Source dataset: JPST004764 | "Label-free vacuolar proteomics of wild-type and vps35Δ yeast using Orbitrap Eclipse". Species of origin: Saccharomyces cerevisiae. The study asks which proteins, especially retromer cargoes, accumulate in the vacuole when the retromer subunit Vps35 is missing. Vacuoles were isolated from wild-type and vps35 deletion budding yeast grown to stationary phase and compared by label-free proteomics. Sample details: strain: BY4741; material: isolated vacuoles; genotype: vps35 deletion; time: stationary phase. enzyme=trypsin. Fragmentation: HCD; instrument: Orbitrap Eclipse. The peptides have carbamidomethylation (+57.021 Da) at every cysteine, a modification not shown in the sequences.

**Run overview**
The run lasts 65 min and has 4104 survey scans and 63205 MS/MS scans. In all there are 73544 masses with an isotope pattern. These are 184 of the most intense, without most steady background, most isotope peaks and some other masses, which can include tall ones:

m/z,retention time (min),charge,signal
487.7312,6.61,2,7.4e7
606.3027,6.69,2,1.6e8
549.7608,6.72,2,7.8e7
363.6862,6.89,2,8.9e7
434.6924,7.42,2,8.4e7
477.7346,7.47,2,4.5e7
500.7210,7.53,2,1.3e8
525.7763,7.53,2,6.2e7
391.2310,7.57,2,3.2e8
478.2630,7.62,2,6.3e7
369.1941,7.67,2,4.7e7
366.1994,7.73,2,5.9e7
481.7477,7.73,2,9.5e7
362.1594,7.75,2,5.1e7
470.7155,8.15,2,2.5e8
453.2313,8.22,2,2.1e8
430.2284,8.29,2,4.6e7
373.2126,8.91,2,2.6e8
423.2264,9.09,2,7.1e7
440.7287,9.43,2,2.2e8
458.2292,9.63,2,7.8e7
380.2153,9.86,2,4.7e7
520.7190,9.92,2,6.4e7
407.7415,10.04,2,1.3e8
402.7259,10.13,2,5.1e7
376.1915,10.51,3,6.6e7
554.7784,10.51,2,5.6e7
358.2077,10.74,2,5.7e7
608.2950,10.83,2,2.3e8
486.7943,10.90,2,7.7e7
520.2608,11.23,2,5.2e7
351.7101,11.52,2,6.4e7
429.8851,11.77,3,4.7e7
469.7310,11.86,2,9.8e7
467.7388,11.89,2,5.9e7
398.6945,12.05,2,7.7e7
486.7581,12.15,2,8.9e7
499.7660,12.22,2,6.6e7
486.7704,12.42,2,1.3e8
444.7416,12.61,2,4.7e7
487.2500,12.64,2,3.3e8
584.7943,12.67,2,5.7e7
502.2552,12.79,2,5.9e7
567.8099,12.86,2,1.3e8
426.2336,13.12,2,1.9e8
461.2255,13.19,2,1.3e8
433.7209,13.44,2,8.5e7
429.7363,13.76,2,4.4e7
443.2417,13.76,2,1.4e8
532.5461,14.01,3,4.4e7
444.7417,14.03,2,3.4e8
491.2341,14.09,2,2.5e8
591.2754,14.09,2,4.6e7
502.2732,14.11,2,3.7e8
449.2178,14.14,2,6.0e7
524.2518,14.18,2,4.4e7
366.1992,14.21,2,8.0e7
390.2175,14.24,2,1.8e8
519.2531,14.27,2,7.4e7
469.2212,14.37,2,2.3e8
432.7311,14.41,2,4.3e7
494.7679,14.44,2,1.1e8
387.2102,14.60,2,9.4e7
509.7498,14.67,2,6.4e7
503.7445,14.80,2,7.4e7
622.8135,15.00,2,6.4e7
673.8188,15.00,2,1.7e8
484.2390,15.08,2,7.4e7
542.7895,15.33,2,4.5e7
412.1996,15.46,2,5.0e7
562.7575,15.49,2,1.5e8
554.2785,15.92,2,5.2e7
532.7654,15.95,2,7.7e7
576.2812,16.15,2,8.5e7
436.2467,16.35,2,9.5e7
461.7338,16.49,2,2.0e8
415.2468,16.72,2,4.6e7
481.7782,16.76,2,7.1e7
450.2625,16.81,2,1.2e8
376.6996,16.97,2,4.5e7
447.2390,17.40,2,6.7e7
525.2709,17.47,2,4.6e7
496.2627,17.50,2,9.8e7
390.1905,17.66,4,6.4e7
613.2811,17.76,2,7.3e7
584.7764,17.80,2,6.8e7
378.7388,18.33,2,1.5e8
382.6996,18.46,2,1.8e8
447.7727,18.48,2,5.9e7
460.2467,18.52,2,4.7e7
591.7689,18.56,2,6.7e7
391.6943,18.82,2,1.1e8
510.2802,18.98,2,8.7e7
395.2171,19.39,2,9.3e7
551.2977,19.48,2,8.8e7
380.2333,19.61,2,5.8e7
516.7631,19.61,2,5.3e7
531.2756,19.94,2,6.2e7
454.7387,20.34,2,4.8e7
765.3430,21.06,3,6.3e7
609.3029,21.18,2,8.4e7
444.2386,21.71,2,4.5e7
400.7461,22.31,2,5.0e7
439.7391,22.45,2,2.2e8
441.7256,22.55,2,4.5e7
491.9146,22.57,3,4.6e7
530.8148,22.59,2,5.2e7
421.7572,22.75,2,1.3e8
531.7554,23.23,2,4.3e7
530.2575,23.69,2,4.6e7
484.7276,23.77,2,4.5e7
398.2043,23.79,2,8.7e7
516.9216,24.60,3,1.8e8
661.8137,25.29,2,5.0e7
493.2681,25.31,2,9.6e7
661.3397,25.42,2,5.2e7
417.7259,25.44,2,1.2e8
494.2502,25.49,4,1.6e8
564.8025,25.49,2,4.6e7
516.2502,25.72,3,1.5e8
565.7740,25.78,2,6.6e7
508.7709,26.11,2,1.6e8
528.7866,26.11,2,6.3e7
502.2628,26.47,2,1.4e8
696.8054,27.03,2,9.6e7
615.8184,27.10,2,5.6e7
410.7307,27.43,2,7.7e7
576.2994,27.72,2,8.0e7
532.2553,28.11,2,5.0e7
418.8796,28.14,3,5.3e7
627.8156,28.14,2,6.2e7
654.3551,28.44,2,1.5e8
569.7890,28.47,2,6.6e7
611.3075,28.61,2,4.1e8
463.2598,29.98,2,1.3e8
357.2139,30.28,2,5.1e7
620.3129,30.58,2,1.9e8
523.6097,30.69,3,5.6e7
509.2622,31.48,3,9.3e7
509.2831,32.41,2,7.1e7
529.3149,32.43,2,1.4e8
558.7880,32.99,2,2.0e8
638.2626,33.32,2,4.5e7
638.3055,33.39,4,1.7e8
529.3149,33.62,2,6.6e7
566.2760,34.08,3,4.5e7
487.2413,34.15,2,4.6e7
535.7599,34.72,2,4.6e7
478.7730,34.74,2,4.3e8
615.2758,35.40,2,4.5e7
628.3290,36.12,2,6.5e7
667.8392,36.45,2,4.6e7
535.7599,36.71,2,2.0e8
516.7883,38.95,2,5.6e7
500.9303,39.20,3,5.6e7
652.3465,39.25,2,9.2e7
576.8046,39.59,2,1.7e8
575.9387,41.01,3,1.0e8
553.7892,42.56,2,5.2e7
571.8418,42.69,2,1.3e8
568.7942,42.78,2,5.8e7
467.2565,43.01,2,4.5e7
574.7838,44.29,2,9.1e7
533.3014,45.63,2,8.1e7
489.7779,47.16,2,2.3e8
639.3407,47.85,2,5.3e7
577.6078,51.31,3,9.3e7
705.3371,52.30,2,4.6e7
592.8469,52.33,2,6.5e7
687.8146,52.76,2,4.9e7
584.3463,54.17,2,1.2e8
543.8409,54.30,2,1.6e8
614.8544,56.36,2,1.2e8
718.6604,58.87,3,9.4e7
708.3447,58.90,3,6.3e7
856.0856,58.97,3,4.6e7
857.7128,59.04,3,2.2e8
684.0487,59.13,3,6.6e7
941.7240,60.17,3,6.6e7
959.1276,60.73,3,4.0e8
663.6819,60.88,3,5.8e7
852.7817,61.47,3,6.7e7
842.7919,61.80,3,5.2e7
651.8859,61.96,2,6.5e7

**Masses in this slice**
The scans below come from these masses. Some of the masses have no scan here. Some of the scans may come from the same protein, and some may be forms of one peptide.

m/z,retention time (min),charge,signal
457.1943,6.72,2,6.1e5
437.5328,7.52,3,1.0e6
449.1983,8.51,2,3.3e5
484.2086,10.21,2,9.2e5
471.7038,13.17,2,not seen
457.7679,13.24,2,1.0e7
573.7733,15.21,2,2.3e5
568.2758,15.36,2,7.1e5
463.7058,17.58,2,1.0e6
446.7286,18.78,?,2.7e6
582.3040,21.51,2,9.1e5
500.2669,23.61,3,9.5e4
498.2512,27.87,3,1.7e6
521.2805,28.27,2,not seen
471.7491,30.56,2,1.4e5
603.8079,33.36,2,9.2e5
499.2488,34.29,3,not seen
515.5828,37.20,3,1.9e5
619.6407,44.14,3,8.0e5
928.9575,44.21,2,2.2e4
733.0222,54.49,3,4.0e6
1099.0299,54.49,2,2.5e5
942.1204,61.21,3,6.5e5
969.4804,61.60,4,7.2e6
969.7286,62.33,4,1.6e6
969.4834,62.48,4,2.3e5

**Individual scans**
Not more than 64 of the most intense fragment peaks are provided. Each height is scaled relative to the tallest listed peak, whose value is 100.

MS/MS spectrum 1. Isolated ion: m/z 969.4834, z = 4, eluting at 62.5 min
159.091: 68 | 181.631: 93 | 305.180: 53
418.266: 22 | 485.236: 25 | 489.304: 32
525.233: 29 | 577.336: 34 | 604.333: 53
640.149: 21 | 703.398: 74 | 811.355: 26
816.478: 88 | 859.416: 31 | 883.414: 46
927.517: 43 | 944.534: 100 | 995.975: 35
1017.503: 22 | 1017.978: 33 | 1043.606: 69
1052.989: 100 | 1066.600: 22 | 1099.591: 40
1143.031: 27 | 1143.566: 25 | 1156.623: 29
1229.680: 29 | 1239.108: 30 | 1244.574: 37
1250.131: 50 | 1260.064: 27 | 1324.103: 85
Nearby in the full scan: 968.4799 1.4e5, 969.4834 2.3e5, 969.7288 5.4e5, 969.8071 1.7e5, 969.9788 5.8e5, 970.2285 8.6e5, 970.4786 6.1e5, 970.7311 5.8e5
ID: APEGSIFVLHSCAHNPTGLDPTSEQWVQIVDAIASK, very likely
Labelled peaks: imm. W at 159.091, y3 at 305.180, y4 at 418.266, y5 at 489.304, y6 at 604.333, y7 at 703.398, y8 at 816.478, b16++ at 859.416, y9-NH3 at 927.517, y9 at 944.534, y10 at 1043.606, b22-NH3++ at 1143.031, y11 at 1229.680

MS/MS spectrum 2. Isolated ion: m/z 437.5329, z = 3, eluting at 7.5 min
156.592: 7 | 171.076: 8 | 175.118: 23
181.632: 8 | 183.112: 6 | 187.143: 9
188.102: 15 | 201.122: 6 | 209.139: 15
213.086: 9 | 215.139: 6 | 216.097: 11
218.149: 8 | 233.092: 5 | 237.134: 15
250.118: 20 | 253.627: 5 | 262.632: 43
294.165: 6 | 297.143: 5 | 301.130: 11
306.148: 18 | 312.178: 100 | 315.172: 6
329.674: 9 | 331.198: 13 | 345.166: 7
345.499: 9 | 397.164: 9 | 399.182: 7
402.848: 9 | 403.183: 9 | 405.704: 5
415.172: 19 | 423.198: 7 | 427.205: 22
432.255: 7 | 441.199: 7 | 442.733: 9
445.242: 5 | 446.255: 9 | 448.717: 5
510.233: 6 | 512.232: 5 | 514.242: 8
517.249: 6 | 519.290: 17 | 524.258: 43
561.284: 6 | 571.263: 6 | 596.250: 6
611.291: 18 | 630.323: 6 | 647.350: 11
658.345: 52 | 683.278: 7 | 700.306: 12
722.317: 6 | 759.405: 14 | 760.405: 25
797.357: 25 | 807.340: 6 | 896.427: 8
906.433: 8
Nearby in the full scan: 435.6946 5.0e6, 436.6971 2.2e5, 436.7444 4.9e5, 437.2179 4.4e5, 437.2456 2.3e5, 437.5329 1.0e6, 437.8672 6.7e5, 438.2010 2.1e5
ID: NYHVGESPDHR, near certain
Labelled peaks: y2++ at 156.592, y1 at 175.118, int HV-CO at 209.139, int PD at 213.086, int HV at 237.134, a2 at 250.118, y4-H2O++ at 253.627, y4++ at 262.632, y2-H2O at 294.165, y5-H2O++ at 297.143, int YH at 301.130, y5++ at 306.148, y2 at 312.178, y9+++ at 345.166, y9+++ isotope at 345.499, b3-H2O at 397.164, y7++ at 399.182, b3 at 415.172, int HVGE at 423.198, y3 at 427.205, y8++ at 448.717, b4 at 514.242, y9++ at 517.249, y4 at 524.258, b5 at 571.263, y5 at 611.291, b6-NH3 at 683.278, b6 at 700.306, y6-H2O at 722.317, y7 at 797.357, y8 at 896.427

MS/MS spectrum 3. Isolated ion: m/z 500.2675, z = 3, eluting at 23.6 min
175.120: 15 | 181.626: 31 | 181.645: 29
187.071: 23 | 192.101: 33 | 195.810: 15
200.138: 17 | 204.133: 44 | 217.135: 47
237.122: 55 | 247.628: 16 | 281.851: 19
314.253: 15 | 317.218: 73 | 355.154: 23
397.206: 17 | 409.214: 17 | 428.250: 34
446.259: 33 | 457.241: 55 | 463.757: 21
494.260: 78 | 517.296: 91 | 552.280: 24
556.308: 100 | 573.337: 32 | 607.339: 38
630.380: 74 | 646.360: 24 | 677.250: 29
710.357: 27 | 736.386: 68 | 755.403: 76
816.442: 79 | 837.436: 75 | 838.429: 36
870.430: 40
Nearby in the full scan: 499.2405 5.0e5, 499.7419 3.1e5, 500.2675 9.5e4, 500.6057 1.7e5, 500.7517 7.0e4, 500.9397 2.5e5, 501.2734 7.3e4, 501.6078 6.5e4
ID: no reliable match

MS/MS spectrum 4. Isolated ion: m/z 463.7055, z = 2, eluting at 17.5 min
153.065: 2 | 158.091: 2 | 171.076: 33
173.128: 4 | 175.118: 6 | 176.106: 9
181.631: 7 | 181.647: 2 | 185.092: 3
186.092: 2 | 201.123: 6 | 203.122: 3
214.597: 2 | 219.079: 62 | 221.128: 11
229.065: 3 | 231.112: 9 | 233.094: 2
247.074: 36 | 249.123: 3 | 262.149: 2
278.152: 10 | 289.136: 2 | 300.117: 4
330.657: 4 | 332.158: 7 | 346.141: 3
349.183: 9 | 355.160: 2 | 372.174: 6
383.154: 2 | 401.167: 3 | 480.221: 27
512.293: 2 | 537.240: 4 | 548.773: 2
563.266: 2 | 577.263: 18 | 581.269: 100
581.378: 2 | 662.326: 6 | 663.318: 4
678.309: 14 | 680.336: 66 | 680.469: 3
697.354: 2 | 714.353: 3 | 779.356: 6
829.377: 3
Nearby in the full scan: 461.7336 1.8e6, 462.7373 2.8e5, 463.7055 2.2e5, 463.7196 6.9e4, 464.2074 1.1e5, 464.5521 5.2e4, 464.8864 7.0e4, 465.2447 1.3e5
ID: DMVTMSSR, near certain
Labelled peaks: y1-NH3 at 158.091, int VT-CO at 173.128, y1 at 175.118, int VT at 201.123, a2 at 219.079, b2-H2O at 229.065, int TM at 233.094, b2 at 247.074, y2 at 262.149, y3-NH3 at 332.158, b3 at 346.141, y3 at 349.183, y4 at 480.221, y5 at 581.269, y6-H2O at 662.326, y6 at 680.336

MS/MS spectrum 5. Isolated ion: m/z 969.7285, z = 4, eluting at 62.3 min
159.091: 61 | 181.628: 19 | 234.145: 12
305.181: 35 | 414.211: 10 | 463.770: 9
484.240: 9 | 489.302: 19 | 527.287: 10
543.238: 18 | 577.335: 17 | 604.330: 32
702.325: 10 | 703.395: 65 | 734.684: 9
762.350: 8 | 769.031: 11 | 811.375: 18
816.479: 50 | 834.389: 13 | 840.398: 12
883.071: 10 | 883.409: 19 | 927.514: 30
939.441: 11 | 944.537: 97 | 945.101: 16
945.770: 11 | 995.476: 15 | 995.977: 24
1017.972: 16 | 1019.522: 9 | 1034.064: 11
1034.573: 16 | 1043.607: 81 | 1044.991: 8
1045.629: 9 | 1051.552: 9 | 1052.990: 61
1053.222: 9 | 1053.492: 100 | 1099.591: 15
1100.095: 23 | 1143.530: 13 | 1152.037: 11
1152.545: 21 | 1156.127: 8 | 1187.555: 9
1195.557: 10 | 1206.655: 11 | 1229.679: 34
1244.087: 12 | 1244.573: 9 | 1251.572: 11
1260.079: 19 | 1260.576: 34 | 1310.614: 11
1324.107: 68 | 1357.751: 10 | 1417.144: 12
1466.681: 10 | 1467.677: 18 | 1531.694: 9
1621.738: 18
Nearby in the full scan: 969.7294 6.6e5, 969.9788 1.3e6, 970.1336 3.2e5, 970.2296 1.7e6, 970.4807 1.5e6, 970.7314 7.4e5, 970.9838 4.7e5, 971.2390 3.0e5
Against scan 1, the neutral mass is about 0.98 Da heavier. Recurring here: scan 1's y3, y5, y6, y7, y8, y9, y10 and y11.
ID: APEGSIFVLHSCAHN[+0.9840]PTGLDPTSEQWVQIVDAIASK, likely
Labelled peaks: imm. W at 159.091, y2 at 234.145, y3 at 305.181, int QWV at 414.211, y9-H2O++ at 463.770, int PEGSI at 484.240, y5 at 489.302, int PTSEQ at 543.238, y6 at 604.330, b20+++ at 702.325, y7 at 703.395, b21+++ at 734.684, b15++ at 811.375, y8 at 816.479, b24+++ at 840.398, b25+++ at 883.071, b25+++ isotope at 883.409, y9-NH3 at 927.514, y9 at 944.537, b26+++ at 945.101, b19++ at 995.476, b19++ isotope at 995.977, y10 at 1043.607, b10 at 1051.552, b20++ at 1052.990, b20++ isotope at 1053.492, b22-NH3++ at 1143.530, b22++ at 1152.037, b22++ isotope at 1152.545, b23++ at 1195.557, y11 at 1229.679, b24-NH3++ at 1251.572, b24++ at 1260.079, b24++ isotope at 1260.576, b25++ at 1324.107, y12 at 1357.751, b26++ at 1417.144, b27++ at 1466.681, b15 at 1621.738

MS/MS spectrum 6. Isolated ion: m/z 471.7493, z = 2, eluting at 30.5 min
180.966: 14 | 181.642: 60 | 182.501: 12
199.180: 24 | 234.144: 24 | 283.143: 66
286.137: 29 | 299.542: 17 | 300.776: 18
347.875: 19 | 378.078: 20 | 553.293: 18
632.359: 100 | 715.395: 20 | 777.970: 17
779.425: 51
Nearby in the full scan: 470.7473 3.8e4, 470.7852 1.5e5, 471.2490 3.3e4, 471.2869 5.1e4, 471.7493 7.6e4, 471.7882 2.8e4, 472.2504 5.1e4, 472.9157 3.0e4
ID: YFADVISK, likely
Labelled peaks: y2 at 234.144, a2 at 283.143, y6 at 632.359, y7 at 779.425

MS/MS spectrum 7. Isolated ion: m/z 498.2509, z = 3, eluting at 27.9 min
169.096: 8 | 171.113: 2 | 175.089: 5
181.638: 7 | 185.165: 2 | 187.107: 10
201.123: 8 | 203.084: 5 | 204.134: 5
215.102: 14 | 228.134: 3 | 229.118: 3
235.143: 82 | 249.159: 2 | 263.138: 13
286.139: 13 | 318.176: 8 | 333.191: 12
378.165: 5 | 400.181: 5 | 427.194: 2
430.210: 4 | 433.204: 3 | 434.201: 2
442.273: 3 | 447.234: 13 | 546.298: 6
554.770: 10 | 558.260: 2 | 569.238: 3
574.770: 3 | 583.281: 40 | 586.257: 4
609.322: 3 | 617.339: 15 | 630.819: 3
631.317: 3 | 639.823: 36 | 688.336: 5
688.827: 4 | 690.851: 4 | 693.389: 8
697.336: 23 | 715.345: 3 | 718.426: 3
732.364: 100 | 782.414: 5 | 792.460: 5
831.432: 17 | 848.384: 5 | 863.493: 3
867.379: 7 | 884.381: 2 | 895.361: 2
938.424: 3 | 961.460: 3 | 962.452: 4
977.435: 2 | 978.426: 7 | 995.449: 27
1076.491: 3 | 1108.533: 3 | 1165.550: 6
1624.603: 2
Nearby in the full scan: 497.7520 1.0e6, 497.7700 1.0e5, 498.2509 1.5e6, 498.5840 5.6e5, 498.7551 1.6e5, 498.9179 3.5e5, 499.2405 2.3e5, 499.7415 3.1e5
ID: VDLGIGAYRDDNGK, near certain
Labelled peaks: a2 at 187.107, y2 at 204.134, b2 at 215.102, int GIG at 228.134, int DLG at 286.139, y3 at 318.176, y4 at 433.204, y7++ at 434.201, y10++ at 554.770, y11-NH3++ at 574.770, y11++ at 583.281, y12-H2O++ at 630.819, y12-H2O++ isotope at 631.317, y12++ at 639.823, y13-H2O++ at 688.336, y13-NH3++ at 688.827, y13++ at 697.336, y8 at 938.424, y9-H2O at 977.435, y9-NH3 at 978.426, y9 at 995.449, y10 at 1108.533, y11 at 1165.550

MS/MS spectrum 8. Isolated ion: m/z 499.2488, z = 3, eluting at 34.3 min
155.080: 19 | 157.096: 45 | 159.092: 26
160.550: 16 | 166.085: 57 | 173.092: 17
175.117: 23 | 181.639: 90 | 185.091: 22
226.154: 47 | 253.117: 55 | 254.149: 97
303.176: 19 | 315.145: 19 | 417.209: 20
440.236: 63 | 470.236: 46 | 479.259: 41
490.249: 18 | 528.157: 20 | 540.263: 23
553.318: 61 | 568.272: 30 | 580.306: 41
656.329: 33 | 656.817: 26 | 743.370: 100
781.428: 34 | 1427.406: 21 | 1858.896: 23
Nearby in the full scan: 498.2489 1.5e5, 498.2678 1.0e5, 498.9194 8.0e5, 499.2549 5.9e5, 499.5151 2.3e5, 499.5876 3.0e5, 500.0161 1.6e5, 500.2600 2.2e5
ID: SPSEWQDIIHQR, near certain
Labelled peaks: a2 at 157.096, imm. W at 159.092, y1 at 175.117, b2 at 185.091, y2 at 303.176, y3 at 440.236, y11+++ at 470.236, int DIIH at 479.259, y4 at 553.318, y10++ at 656.329, y6 at 781.428

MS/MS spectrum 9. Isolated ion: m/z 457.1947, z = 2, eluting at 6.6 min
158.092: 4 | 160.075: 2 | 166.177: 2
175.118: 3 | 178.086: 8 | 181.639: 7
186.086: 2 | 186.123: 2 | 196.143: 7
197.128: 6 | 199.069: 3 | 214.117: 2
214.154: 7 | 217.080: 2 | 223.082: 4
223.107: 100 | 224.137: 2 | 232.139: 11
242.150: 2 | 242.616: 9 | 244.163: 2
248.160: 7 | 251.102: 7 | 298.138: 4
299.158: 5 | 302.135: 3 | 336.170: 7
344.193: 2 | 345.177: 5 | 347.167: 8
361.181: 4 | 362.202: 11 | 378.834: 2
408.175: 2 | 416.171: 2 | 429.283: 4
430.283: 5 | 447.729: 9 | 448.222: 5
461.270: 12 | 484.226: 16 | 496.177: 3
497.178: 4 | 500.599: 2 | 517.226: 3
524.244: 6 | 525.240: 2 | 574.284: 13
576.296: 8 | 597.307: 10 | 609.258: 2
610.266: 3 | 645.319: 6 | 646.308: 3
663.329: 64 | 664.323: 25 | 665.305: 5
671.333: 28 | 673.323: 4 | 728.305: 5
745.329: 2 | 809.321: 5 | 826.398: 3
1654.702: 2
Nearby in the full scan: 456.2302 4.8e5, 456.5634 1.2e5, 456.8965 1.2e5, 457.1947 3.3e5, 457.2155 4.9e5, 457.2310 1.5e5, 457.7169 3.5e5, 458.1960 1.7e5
ID: NAGM[+15.9949]YGER, very likely
Labelled peaks: a2 at 158.092, y1 at 175.118, b2 at 186.086, y3 at 361.181, y4 at 524.244, y6 at 728.305

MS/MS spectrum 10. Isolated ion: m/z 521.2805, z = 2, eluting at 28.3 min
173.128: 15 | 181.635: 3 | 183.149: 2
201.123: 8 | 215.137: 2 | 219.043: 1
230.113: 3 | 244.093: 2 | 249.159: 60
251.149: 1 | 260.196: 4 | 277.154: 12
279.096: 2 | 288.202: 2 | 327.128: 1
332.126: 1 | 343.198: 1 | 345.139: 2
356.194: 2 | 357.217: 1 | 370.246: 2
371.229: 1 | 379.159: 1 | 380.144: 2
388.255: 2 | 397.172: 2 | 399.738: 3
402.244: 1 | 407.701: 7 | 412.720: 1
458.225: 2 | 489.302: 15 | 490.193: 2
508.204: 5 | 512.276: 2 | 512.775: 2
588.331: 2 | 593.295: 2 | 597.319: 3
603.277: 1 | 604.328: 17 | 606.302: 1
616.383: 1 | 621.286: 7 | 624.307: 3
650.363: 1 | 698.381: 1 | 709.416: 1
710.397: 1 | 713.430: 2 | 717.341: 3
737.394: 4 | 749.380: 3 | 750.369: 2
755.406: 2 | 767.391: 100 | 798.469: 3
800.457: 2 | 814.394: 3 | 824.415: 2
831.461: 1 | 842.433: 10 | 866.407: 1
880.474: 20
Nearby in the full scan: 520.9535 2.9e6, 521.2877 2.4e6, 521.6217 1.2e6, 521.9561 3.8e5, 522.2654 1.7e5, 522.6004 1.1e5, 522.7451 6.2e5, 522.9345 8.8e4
ID: unidentified

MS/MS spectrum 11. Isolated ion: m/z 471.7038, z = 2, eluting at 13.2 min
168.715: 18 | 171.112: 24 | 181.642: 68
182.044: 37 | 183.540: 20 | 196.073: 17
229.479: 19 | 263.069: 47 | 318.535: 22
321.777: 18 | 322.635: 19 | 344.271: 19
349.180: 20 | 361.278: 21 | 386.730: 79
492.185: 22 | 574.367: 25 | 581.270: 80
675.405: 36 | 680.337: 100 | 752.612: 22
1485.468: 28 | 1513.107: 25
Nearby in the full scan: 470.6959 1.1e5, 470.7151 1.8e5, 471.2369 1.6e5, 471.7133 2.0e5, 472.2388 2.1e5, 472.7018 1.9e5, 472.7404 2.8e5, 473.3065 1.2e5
Against scan 4, this peptide measures about 16.00 Da heavier. The peaks in common include scan 4's y3, y5 and y6. Moved by the same mass: scan 4's b2 to 263.069.
ID: DM[+15.9949]VTMSSR, very likely
Labelled peaks: b2 at 263.069, y3 at 349.180, y5 at 581.270, y6 at 680.337

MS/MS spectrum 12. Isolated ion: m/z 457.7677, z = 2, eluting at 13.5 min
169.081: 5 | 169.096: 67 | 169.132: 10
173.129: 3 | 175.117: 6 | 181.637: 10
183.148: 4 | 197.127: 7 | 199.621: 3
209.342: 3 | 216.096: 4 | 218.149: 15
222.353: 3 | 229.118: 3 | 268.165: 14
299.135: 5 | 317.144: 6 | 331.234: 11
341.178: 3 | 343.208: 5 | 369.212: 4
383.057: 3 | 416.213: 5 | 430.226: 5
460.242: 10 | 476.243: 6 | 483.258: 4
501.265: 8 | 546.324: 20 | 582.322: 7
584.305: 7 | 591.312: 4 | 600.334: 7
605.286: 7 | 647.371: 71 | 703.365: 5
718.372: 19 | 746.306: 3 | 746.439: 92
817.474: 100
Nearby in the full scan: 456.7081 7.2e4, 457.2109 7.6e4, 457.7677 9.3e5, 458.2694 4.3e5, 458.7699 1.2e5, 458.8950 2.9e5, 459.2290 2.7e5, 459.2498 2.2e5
ID: PAVTSQLAK, near certain
Labelled peaks: b2 at 169.096, int SQ at 216.096, y2 at 218.149, b3 at 268.165, int TSQ-H2O at 299.135, int TSQ at 317.144, y3 at 331.234, b4 at 369.212, int VTSQ at 416.213, int TSQL at 430.226, y5 at 546.324, b6 at 584.305, y6 at 647.371, y7 at 746.439, y8 at 817.474

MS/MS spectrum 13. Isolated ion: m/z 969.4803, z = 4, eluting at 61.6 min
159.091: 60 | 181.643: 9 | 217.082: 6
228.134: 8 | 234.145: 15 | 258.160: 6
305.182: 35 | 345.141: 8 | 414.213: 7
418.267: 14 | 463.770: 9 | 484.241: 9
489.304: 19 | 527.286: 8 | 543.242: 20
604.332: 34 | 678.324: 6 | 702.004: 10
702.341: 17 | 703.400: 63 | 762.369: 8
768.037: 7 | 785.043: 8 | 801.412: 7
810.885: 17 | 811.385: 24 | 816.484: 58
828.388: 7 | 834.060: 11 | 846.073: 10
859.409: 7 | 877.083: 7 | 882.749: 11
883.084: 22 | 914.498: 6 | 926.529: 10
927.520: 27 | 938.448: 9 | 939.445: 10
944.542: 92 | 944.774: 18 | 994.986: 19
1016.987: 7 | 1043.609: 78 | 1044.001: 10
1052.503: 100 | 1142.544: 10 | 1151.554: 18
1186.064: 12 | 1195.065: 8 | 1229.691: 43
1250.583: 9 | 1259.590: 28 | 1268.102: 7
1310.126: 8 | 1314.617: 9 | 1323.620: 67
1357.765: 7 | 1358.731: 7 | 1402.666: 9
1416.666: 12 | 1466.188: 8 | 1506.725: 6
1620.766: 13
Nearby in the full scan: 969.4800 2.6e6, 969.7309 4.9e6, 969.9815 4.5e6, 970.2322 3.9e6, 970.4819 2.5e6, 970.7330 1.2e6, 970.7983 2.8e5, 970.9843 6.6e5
Same precursor as scan 1. The peaks in common include scan 1's y4, y5, y6, y7, y8, y9, y10 and y11.
ID: APEGSIFVLHSCAHNPTGLDPTSEQWVQIVDAIASK, near certain
Labelled peaks: imm. W at 159.091, int SE at 217.082, int VQ at 228.134, y2 at 234.145, y3 at 305.182, int SEQ at 345.141, int QWV at 414.213, y4 at 418.267, y9-H2O++ at 463.770, int PEGSI at 484.241, y5 at 489.304, int PTSEQ at 543.242, y6 at 604.332, b20+++ at 702.004, b7 at 702.341, y7 at 703.400, b22+++ at 768.037, b8 at 801.412, b15++ at 810.885, b15++ isotope at 811.385, y8 at 816.484, b16++ at 859.409, b25+++ at 882.749, b25+++ isotope at 883.084, b9 at 914.498, y9-H2O at 926.529, y9-NH3 at 927.520, b18++ at 938.448, y9 at 944.542, b26+++ at 944.774, b19++ at 994.986, y10 at 1043.609, b20++ at 1052.503, b22-H2O++ at 1142.544, b22++ at 1151.554, b23-H2O++ at 1186.064, b23++ at 1195.065, y11 at 1229.691, b24-H2O++ at 1250.583, b24++ at 1259.590, b25-H2O++ at 1314.617, b25++ at 1323.620, b26++ at 1416.666, b27++ at 1466.188, b14 at 1506.725, b15 at 1620.766

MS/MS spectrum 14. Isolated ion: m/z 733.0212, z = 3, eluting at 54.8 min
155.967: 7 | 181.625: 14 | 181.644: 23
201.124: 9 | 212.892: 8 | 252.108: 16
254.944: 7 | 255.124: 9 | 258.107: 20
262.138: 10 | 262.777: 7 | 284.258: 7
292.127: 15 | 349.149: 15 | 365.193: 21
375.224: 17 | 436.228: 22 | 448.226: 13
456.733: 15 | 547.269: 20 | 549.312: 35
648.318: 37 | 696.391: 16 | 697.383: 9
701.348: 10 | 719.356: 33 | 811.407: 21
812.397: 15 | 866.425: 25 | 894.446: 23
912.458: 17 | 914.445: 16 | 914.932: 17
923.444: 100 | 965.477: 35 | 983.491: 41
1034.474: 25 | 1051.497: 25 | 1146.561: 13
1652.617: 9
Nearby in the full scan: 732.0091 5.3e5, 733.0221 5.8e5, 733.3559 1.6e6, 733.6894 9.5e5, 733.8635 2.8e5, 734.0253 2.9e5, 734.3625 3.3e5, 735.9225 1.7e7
ID: NHIALFDTAYQGFATGDLDK, near certain
Labelled peaks: b2 at 252.108, y2 at 262.138, int YQ at 292.127, int YQG at 349.149, b3 at 365.193, y3 at 375.224, b4 at 436.228, b8-NH3++ at 448.226, b8++ at 456.733, y5 at 547.269, b5 at 549.312, y6 at 648.318, b6 at 696.391, y7-H2O at 701.348, y7 at 719.356, b7 at 811.407, y8 at 866.425, b8-H2O at 894.446, b8 at 912.458, y9 at 923.444, b9-H2O at 965.477, b9 at 983.491, y10-NH3 at 1034.474, y10 at 1051.497, b10 at 1146.561

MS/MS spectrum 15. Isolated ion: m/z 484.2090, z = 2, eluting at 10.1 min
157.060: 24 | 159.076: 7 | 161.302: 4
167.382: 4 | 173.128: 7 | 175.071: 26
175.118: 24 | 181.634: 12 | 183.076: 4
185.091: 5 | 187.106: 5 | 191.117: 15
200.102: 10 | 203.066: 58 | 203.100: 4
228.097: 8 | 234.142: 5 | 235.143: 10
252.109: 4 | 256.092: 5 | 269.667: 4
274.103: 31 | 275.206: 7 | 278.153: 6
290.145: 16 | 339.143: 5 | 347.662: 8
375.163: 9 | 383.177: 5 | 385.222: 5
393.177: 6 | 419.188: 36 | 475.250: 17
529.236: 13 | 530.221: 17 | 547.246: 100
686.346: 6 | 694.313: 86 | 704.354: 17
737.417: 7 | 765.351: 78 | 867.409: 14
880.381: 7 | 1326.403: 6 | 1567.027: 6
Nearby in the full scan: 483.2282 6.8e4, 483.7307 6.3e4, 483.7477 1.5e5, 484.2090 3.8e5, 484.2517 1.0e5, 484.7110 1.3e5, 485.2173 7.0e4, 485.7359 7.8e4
ID: SDAFQEDR, near certain
Labelled peaks: a2 at 175.071, y1 at 175.118, b2 at 203.066, b3-H2O at 256.092, b3 at 274.103, y2 at 290.145, y5-NH3++ at 339.143, y5++ at 347.662, y6++ at 383.177, y3 at 419.188, y4-H2O at 529.236, y4-NH3 at 530.221, y4 at 547.246, y5 at 694.313, y6 at 765.351, y7 at 880.381

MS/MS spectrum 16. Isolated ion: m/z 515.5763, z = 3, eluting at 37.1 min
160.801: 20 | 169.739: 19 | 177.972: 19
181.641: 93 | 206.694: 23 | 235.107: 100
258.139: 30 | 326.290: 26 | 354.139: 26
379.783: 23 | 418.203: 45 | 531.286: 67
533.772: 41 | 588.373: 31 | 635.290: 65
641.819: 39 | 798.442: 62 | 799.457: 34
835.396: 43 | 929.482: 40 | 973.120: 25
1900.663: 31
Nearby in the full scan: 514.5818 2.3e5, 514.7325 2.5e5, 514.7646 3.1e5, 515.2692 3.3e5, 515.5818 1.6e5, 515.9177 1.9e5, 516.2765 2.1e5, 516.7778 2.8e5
ID: DFSEHMGPILQDR, near certain
Labelled peaks: a2 at 235.107, int SEH at 354.139, y3 at 418.203, y4 at 531.286, y9++ at 533.772, y7 at 798.442, y8 at 929.482

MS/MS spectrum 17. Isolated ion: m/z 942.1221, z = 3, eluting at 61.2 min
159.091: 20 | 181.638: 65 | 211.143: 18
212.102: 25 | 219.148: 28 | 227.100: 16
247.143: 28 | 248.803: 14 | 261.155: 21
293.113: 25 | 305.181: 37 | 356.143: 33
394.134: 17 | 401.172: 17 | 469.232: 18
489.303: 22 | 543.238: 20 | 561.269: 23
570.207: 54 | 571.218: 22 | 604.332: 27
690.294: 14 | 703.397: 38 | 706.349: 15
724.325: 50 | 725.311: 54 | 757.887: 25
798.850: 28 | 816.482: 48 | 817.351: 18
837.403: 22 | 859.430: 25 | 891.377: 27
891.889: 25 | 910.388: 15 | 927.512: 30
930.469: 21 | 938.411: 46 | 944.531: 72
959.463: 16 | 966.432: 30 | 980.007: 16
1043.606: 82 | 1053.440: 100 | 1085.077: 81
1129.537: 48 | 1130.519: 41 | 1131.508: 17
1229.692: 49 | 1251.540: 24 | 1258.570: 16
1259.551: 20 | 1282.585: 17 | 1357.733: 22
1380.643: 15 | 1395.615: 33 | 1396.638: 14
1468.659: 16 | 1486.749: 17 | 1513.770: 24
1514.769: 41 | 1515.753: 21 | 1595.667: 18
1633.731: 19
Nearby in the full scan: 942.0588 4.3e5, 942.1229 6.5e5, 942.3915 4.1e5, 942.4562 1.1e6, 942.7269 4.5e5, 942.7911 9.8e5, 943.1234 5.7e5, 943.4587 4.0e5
Relative to scan 13, this peptide measures about 1050.55 Da lighter. The peaks in common include that scan's y3, y5, y6, y7, y8, y9, y10 and y11. Moved by the same mass, divided by the ion's charge: scan 13's b15 to 570.207 (b5 here), b26++ to 891.377 (b16++ here).
ID: SCAHNPTGLDPTSEQWVQIVDAIASK, near certain
Labelled peaks: imm. W at 159.091, int NP at 212.102, y3 at 305.181, y5 at 489.303, int PTSEQ at 543.238, b5 at 570.207, y6 at 604.332, y7 at 703.397, b14-H2O++ at 725.311, y8 at 816.482, b16++ at 891.377, y9-NH3 at 927.512, b9 at 938.411, y9 at 944.531, y10 at 1043.606, b10 at 1053.440, y11 at 1229.692, b12 at 1251.540, y12 at 1357.733, b15 at 1595.667

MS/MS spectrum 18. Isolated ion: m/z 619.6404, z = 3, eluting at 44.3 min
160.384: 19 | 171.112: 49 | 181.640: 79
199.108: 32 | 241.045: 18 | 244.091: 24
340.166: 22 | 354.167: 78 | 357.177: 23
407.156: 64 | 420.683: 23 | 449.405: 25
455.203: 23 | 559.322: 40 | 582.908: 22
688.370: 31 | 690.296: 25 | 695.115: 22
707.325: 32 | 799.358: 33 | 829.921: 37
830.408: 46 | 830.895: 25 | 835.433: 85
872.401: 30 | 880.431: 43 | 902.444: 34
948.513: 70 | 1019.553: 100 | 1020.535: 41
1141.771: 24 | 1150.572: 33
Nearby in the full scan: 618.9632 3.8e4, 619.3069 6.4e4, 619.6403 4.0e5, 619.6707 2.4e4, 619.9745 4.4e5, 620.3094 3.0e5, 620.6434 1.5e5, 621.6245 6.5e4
ID: PTWANHMAIFENQGLK, near certain
Labelled peaks: a2 at 171.112, b2 at 199.108, int EN at 244.091, b6++ at 354.167, b8++ at 455.203, y5 at 559.322, y6 at 688.370, b6-NH3 at 690.296, b6 at 707.325, b14++ at 799.358, y14++ at 829.921, y7 at 835.433, y15++ at 880.431, y8 at 948.513, y9 at 1019.553

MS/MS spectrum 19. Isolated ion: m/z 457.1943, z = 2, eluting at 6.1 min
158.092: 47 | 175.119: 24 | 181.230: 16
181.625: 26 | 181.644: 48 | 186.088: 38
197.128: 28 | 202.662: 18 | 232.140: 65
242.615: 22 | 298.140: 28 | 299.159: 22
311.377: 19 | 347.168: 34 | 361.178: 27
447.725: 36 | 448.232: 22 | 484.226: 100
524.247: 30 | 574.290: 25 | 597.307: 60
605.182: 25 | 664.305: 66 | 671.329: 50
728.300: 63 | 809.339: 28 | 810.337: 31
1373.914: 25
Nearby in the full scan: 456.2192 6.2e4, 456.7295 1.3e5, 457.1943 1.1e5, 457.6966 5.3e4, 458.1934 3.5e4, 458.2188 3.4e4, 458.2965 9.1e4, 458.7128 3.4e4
The same precursor as scan 9. Recurring here: that scan's b2, y1, y3, y4 and y6.
ID: NAGM[+15.9949]YGER, near certain
Labelled peaks: a2 at 158.092, y1 at 175.119, b2 at 186.088, y3 at 361.178, y4 at 524.247, y6-CH4SO at 664.305, y6 at 728.300

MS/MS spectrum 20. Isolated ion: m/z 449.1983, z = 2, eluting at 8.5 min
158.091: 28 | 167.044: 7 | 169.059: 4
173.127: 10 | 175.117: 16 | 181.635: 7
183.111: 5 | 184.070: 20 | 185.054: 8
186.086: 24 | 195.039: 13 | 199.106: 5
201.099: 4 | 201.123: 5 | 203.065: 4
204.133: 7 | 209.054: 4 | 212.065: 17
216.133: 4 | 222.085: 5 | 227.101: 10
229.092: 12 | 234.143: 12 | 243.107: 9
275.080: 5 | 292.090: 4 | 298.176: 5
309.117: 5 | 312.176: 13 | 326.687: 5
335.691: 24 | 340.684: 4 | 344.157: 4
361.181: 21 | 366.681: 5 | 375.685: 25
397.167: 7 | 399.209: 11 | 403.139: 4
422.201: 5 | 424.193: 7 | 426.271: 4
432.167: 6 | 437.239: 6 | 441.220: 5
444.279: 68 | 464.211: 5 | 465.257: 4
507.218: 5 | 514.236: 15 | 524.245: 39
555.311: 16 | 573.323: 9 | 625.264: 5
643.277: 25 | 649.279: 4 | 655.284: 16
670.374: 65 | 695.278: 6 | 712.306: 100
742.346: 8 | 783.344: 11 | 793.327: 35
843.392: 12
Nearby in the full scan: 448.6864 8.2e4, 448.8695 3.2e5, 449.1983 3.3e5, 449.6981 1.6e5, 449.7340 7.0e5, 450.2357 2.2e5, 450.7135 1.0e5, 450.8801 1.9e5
Relative to scan 19, this peptide measures about 15.99 Da lighter. Shared peaks include scan 19's b2, y1, y3 and y4. Moved by the same mass: scan 19's y6 to 712.306.
ID: NAGMYGER, near certain
Labelled peaks: a2 at 158.091, b2-NH3 at 169.059, y1 at 175.117, b2 at 186.086, b3 at 243.107, y3-NH3 at 344.157, y3 at 361.181, y4-NH3 at 507.218, y4 at 524.245, y5 at 655.284, y6-NH3 at 695.278, y6 at 712.306, y7 at 783.344

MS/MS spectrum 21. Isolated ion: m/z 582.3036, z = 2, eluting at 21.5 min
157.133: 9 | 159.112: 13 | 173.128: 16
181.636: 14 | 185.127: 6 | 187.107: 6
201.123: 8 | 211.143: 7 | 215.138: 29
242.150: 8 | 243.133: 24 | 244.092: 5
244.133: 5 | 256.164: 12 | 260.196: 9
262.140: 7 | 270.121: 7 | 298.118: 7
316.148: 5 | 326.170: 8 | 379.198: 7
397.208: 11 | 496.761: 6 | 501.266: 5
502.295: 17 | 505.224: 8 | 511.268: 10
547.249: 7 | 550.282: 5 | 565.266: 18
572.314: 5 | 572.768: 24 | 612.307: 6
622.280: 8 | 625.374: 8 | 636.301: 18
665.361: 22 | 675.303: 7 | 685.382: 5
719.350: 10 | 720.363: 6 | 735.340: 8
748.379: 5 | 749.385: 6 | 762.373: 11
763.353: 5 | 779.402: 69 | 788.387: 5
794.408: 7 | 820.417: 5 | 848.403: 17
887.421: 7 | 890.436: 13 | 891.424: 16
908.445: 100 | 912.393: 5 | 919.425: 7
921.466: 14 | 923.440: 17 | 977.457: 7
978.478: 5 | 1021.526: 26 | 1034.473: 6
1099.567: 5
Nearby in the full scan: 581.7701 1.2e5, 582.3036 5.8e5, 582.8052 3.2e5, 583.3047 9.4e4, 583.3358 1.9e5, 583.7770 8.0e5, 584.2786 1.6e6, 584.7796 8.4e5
ID: AAIENYNQLK, near certain
Labelled peaks: b3 at 256.164, y2 at 260.196, y4 at 502.295, y8++ at 511.268, y5 at 665.361, y6-NH3 at 762.373, y6 at 779.402, y7-H2O at 890.436, y7-NH3 at 891.424, y7 at 908.445, y8 at 1021.526

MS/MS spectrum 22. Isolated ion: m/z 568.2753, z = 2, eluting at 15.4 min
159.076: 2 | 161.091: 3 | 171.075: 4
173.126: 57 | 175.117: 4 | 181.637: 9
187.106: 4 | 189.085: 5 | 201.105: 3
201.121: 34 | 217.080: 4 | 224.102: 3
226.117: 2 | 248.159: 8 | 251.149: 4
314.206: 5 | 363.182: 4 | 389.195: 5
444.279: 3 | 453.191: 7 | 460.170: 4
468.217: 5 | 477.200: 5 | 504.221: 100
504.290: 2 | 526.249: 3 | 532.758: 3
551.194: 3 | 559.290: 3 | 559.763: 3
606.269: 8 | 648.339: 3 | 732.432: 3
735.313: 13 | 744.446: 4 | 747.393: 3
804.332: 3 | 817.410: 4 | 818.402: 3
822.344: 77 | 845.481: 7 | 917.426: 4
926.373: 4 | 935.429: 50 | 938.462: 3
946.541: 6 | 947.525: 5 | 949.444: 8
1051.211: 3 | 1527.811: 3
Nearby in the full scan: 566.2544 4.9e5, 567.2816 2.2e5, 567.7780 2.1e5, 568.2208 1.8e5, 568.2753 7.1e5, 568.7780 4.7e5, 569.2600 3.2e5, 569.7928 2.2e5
ID: SLISENEDTK, near certain
Labelled peaks: a2 at 173.126, int SE-CO at 189.085, b2 at 201.121, int SE at 217.080, y2 at 248.159, b3 at 314.206, y3 at 363.182, y8++ at 468.217, p-NH3++ at 559.763, y5 at 606.269, y6 at 735.313, y7-H2O at 804.332, y7 at 822.344, y8-H2O at 917.426, y8 at 935.429

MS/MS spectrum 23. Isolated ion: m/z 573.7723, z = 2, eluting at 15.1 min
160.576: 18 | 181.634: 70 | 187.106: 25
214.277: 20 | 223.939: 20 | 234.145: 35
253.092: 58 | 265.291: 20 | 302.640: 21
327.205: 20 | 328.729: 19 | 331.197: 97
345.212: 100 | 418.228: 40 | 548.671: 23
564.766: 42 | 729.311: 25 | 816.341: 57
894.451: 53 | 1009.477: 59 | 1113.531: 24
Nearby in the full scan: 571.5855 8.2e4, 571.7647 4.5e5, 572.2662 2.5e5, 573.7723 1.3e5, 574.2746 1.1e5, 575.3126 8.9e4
ID: HDTDFISPSK, near certain
Labelled peaks: y2 at 234.145, b2 at 253.092, y3 at 331.197, y4 at 418.228, p-H2O++ at 564.766, b6 at 729.311, b7 at 816.341, y8 at 894.451, y9 at 1009.477

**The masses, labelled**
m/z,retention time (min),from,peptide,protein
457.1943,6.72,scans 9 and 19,NAGM[+15.9949]YGER,AAT2
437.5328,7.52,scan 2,NYHVGESPDHR,LTP1
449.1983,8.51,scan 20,NAGMYGER,AAT2
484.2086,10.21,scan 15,SDAFQEDR,AAT2
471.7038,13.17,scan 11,DM[+15.9949]VTMSSR,AAT2
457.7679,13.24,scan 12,PAVTSQLAK,AAT2
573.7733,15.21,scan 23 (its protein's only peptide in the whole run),HDTDFISPSK,GSM1 (rests on one peptide)
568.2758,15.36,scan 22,SLISENEDTK,CSE2
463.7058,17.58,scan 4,DMVTMSSR,AAT2
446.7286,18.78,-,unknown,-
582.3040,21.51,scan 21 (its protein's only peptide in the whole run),AAIENYNQLK,SEC2 (rests on one peptide)
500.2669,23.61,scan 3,unknown,-
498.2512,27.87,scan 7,VDLGIGAYRDDNGK,AAT2
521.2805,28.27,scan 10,unknown,-
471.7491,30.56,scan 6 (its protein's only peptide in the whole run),YFADVISK (uncertain),"HSH155, if the peptide is right (rests on one peptide)"
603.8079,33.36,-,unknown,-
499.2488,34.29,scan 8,SPSEWQDIIHQR,CSE2
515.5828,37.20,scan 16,DFSEHMGPILQDR,CAT2
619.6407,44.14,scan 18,PTWANHMAIFENQGLK,AAT2
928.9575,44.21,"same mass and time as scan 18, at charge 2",PTWANHMAIFENQGLK,AAT2
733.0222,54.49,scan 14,NHIALFDTAYQGFATGDLDK,AAT2
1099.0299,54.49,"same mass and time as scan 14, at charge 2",NHIALFDTAYQGFATGDLDK,AAT2
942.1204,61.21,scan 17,SCAHNPTGLDPTSEQWVQIVDAIASK,AAT2
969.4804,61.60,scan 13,APEGSIFVLHSCAHNPTGLDPTSEQWVQIVDAIASK,AAT2
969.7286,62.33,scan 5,APEGSIFVLHSCAHN[+0.9840]PTGLDPTSEQWVQIVDAIASK (uncertain),"AAT2, if the peptide is right"
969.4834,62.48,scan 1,APEGSIFVLHSCAHNPTGLDPTSEQWVQIVDAIASK,AAT2

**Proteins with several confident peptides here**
- Scans 1, 4, 7, 9, 11, 12, 13, 14, 15, 17, 18, 19 and 20: 9 peptides of Aspartate aminotransferase, cytoplasmic (AAT2, P23542). These scans cover residues 33-46, 92-99, 133-148, 174-229, 256-263, 282-290 and 323-330 of its 418 residues. Scan 5 may belong here too.
- Scans 8 and 22: 2 peptides of Mediator of RNA polymerase II transcription subunit 9 (CSE2, P33308). These scans cover residues 103-112 and 118-129 of its 149 residues.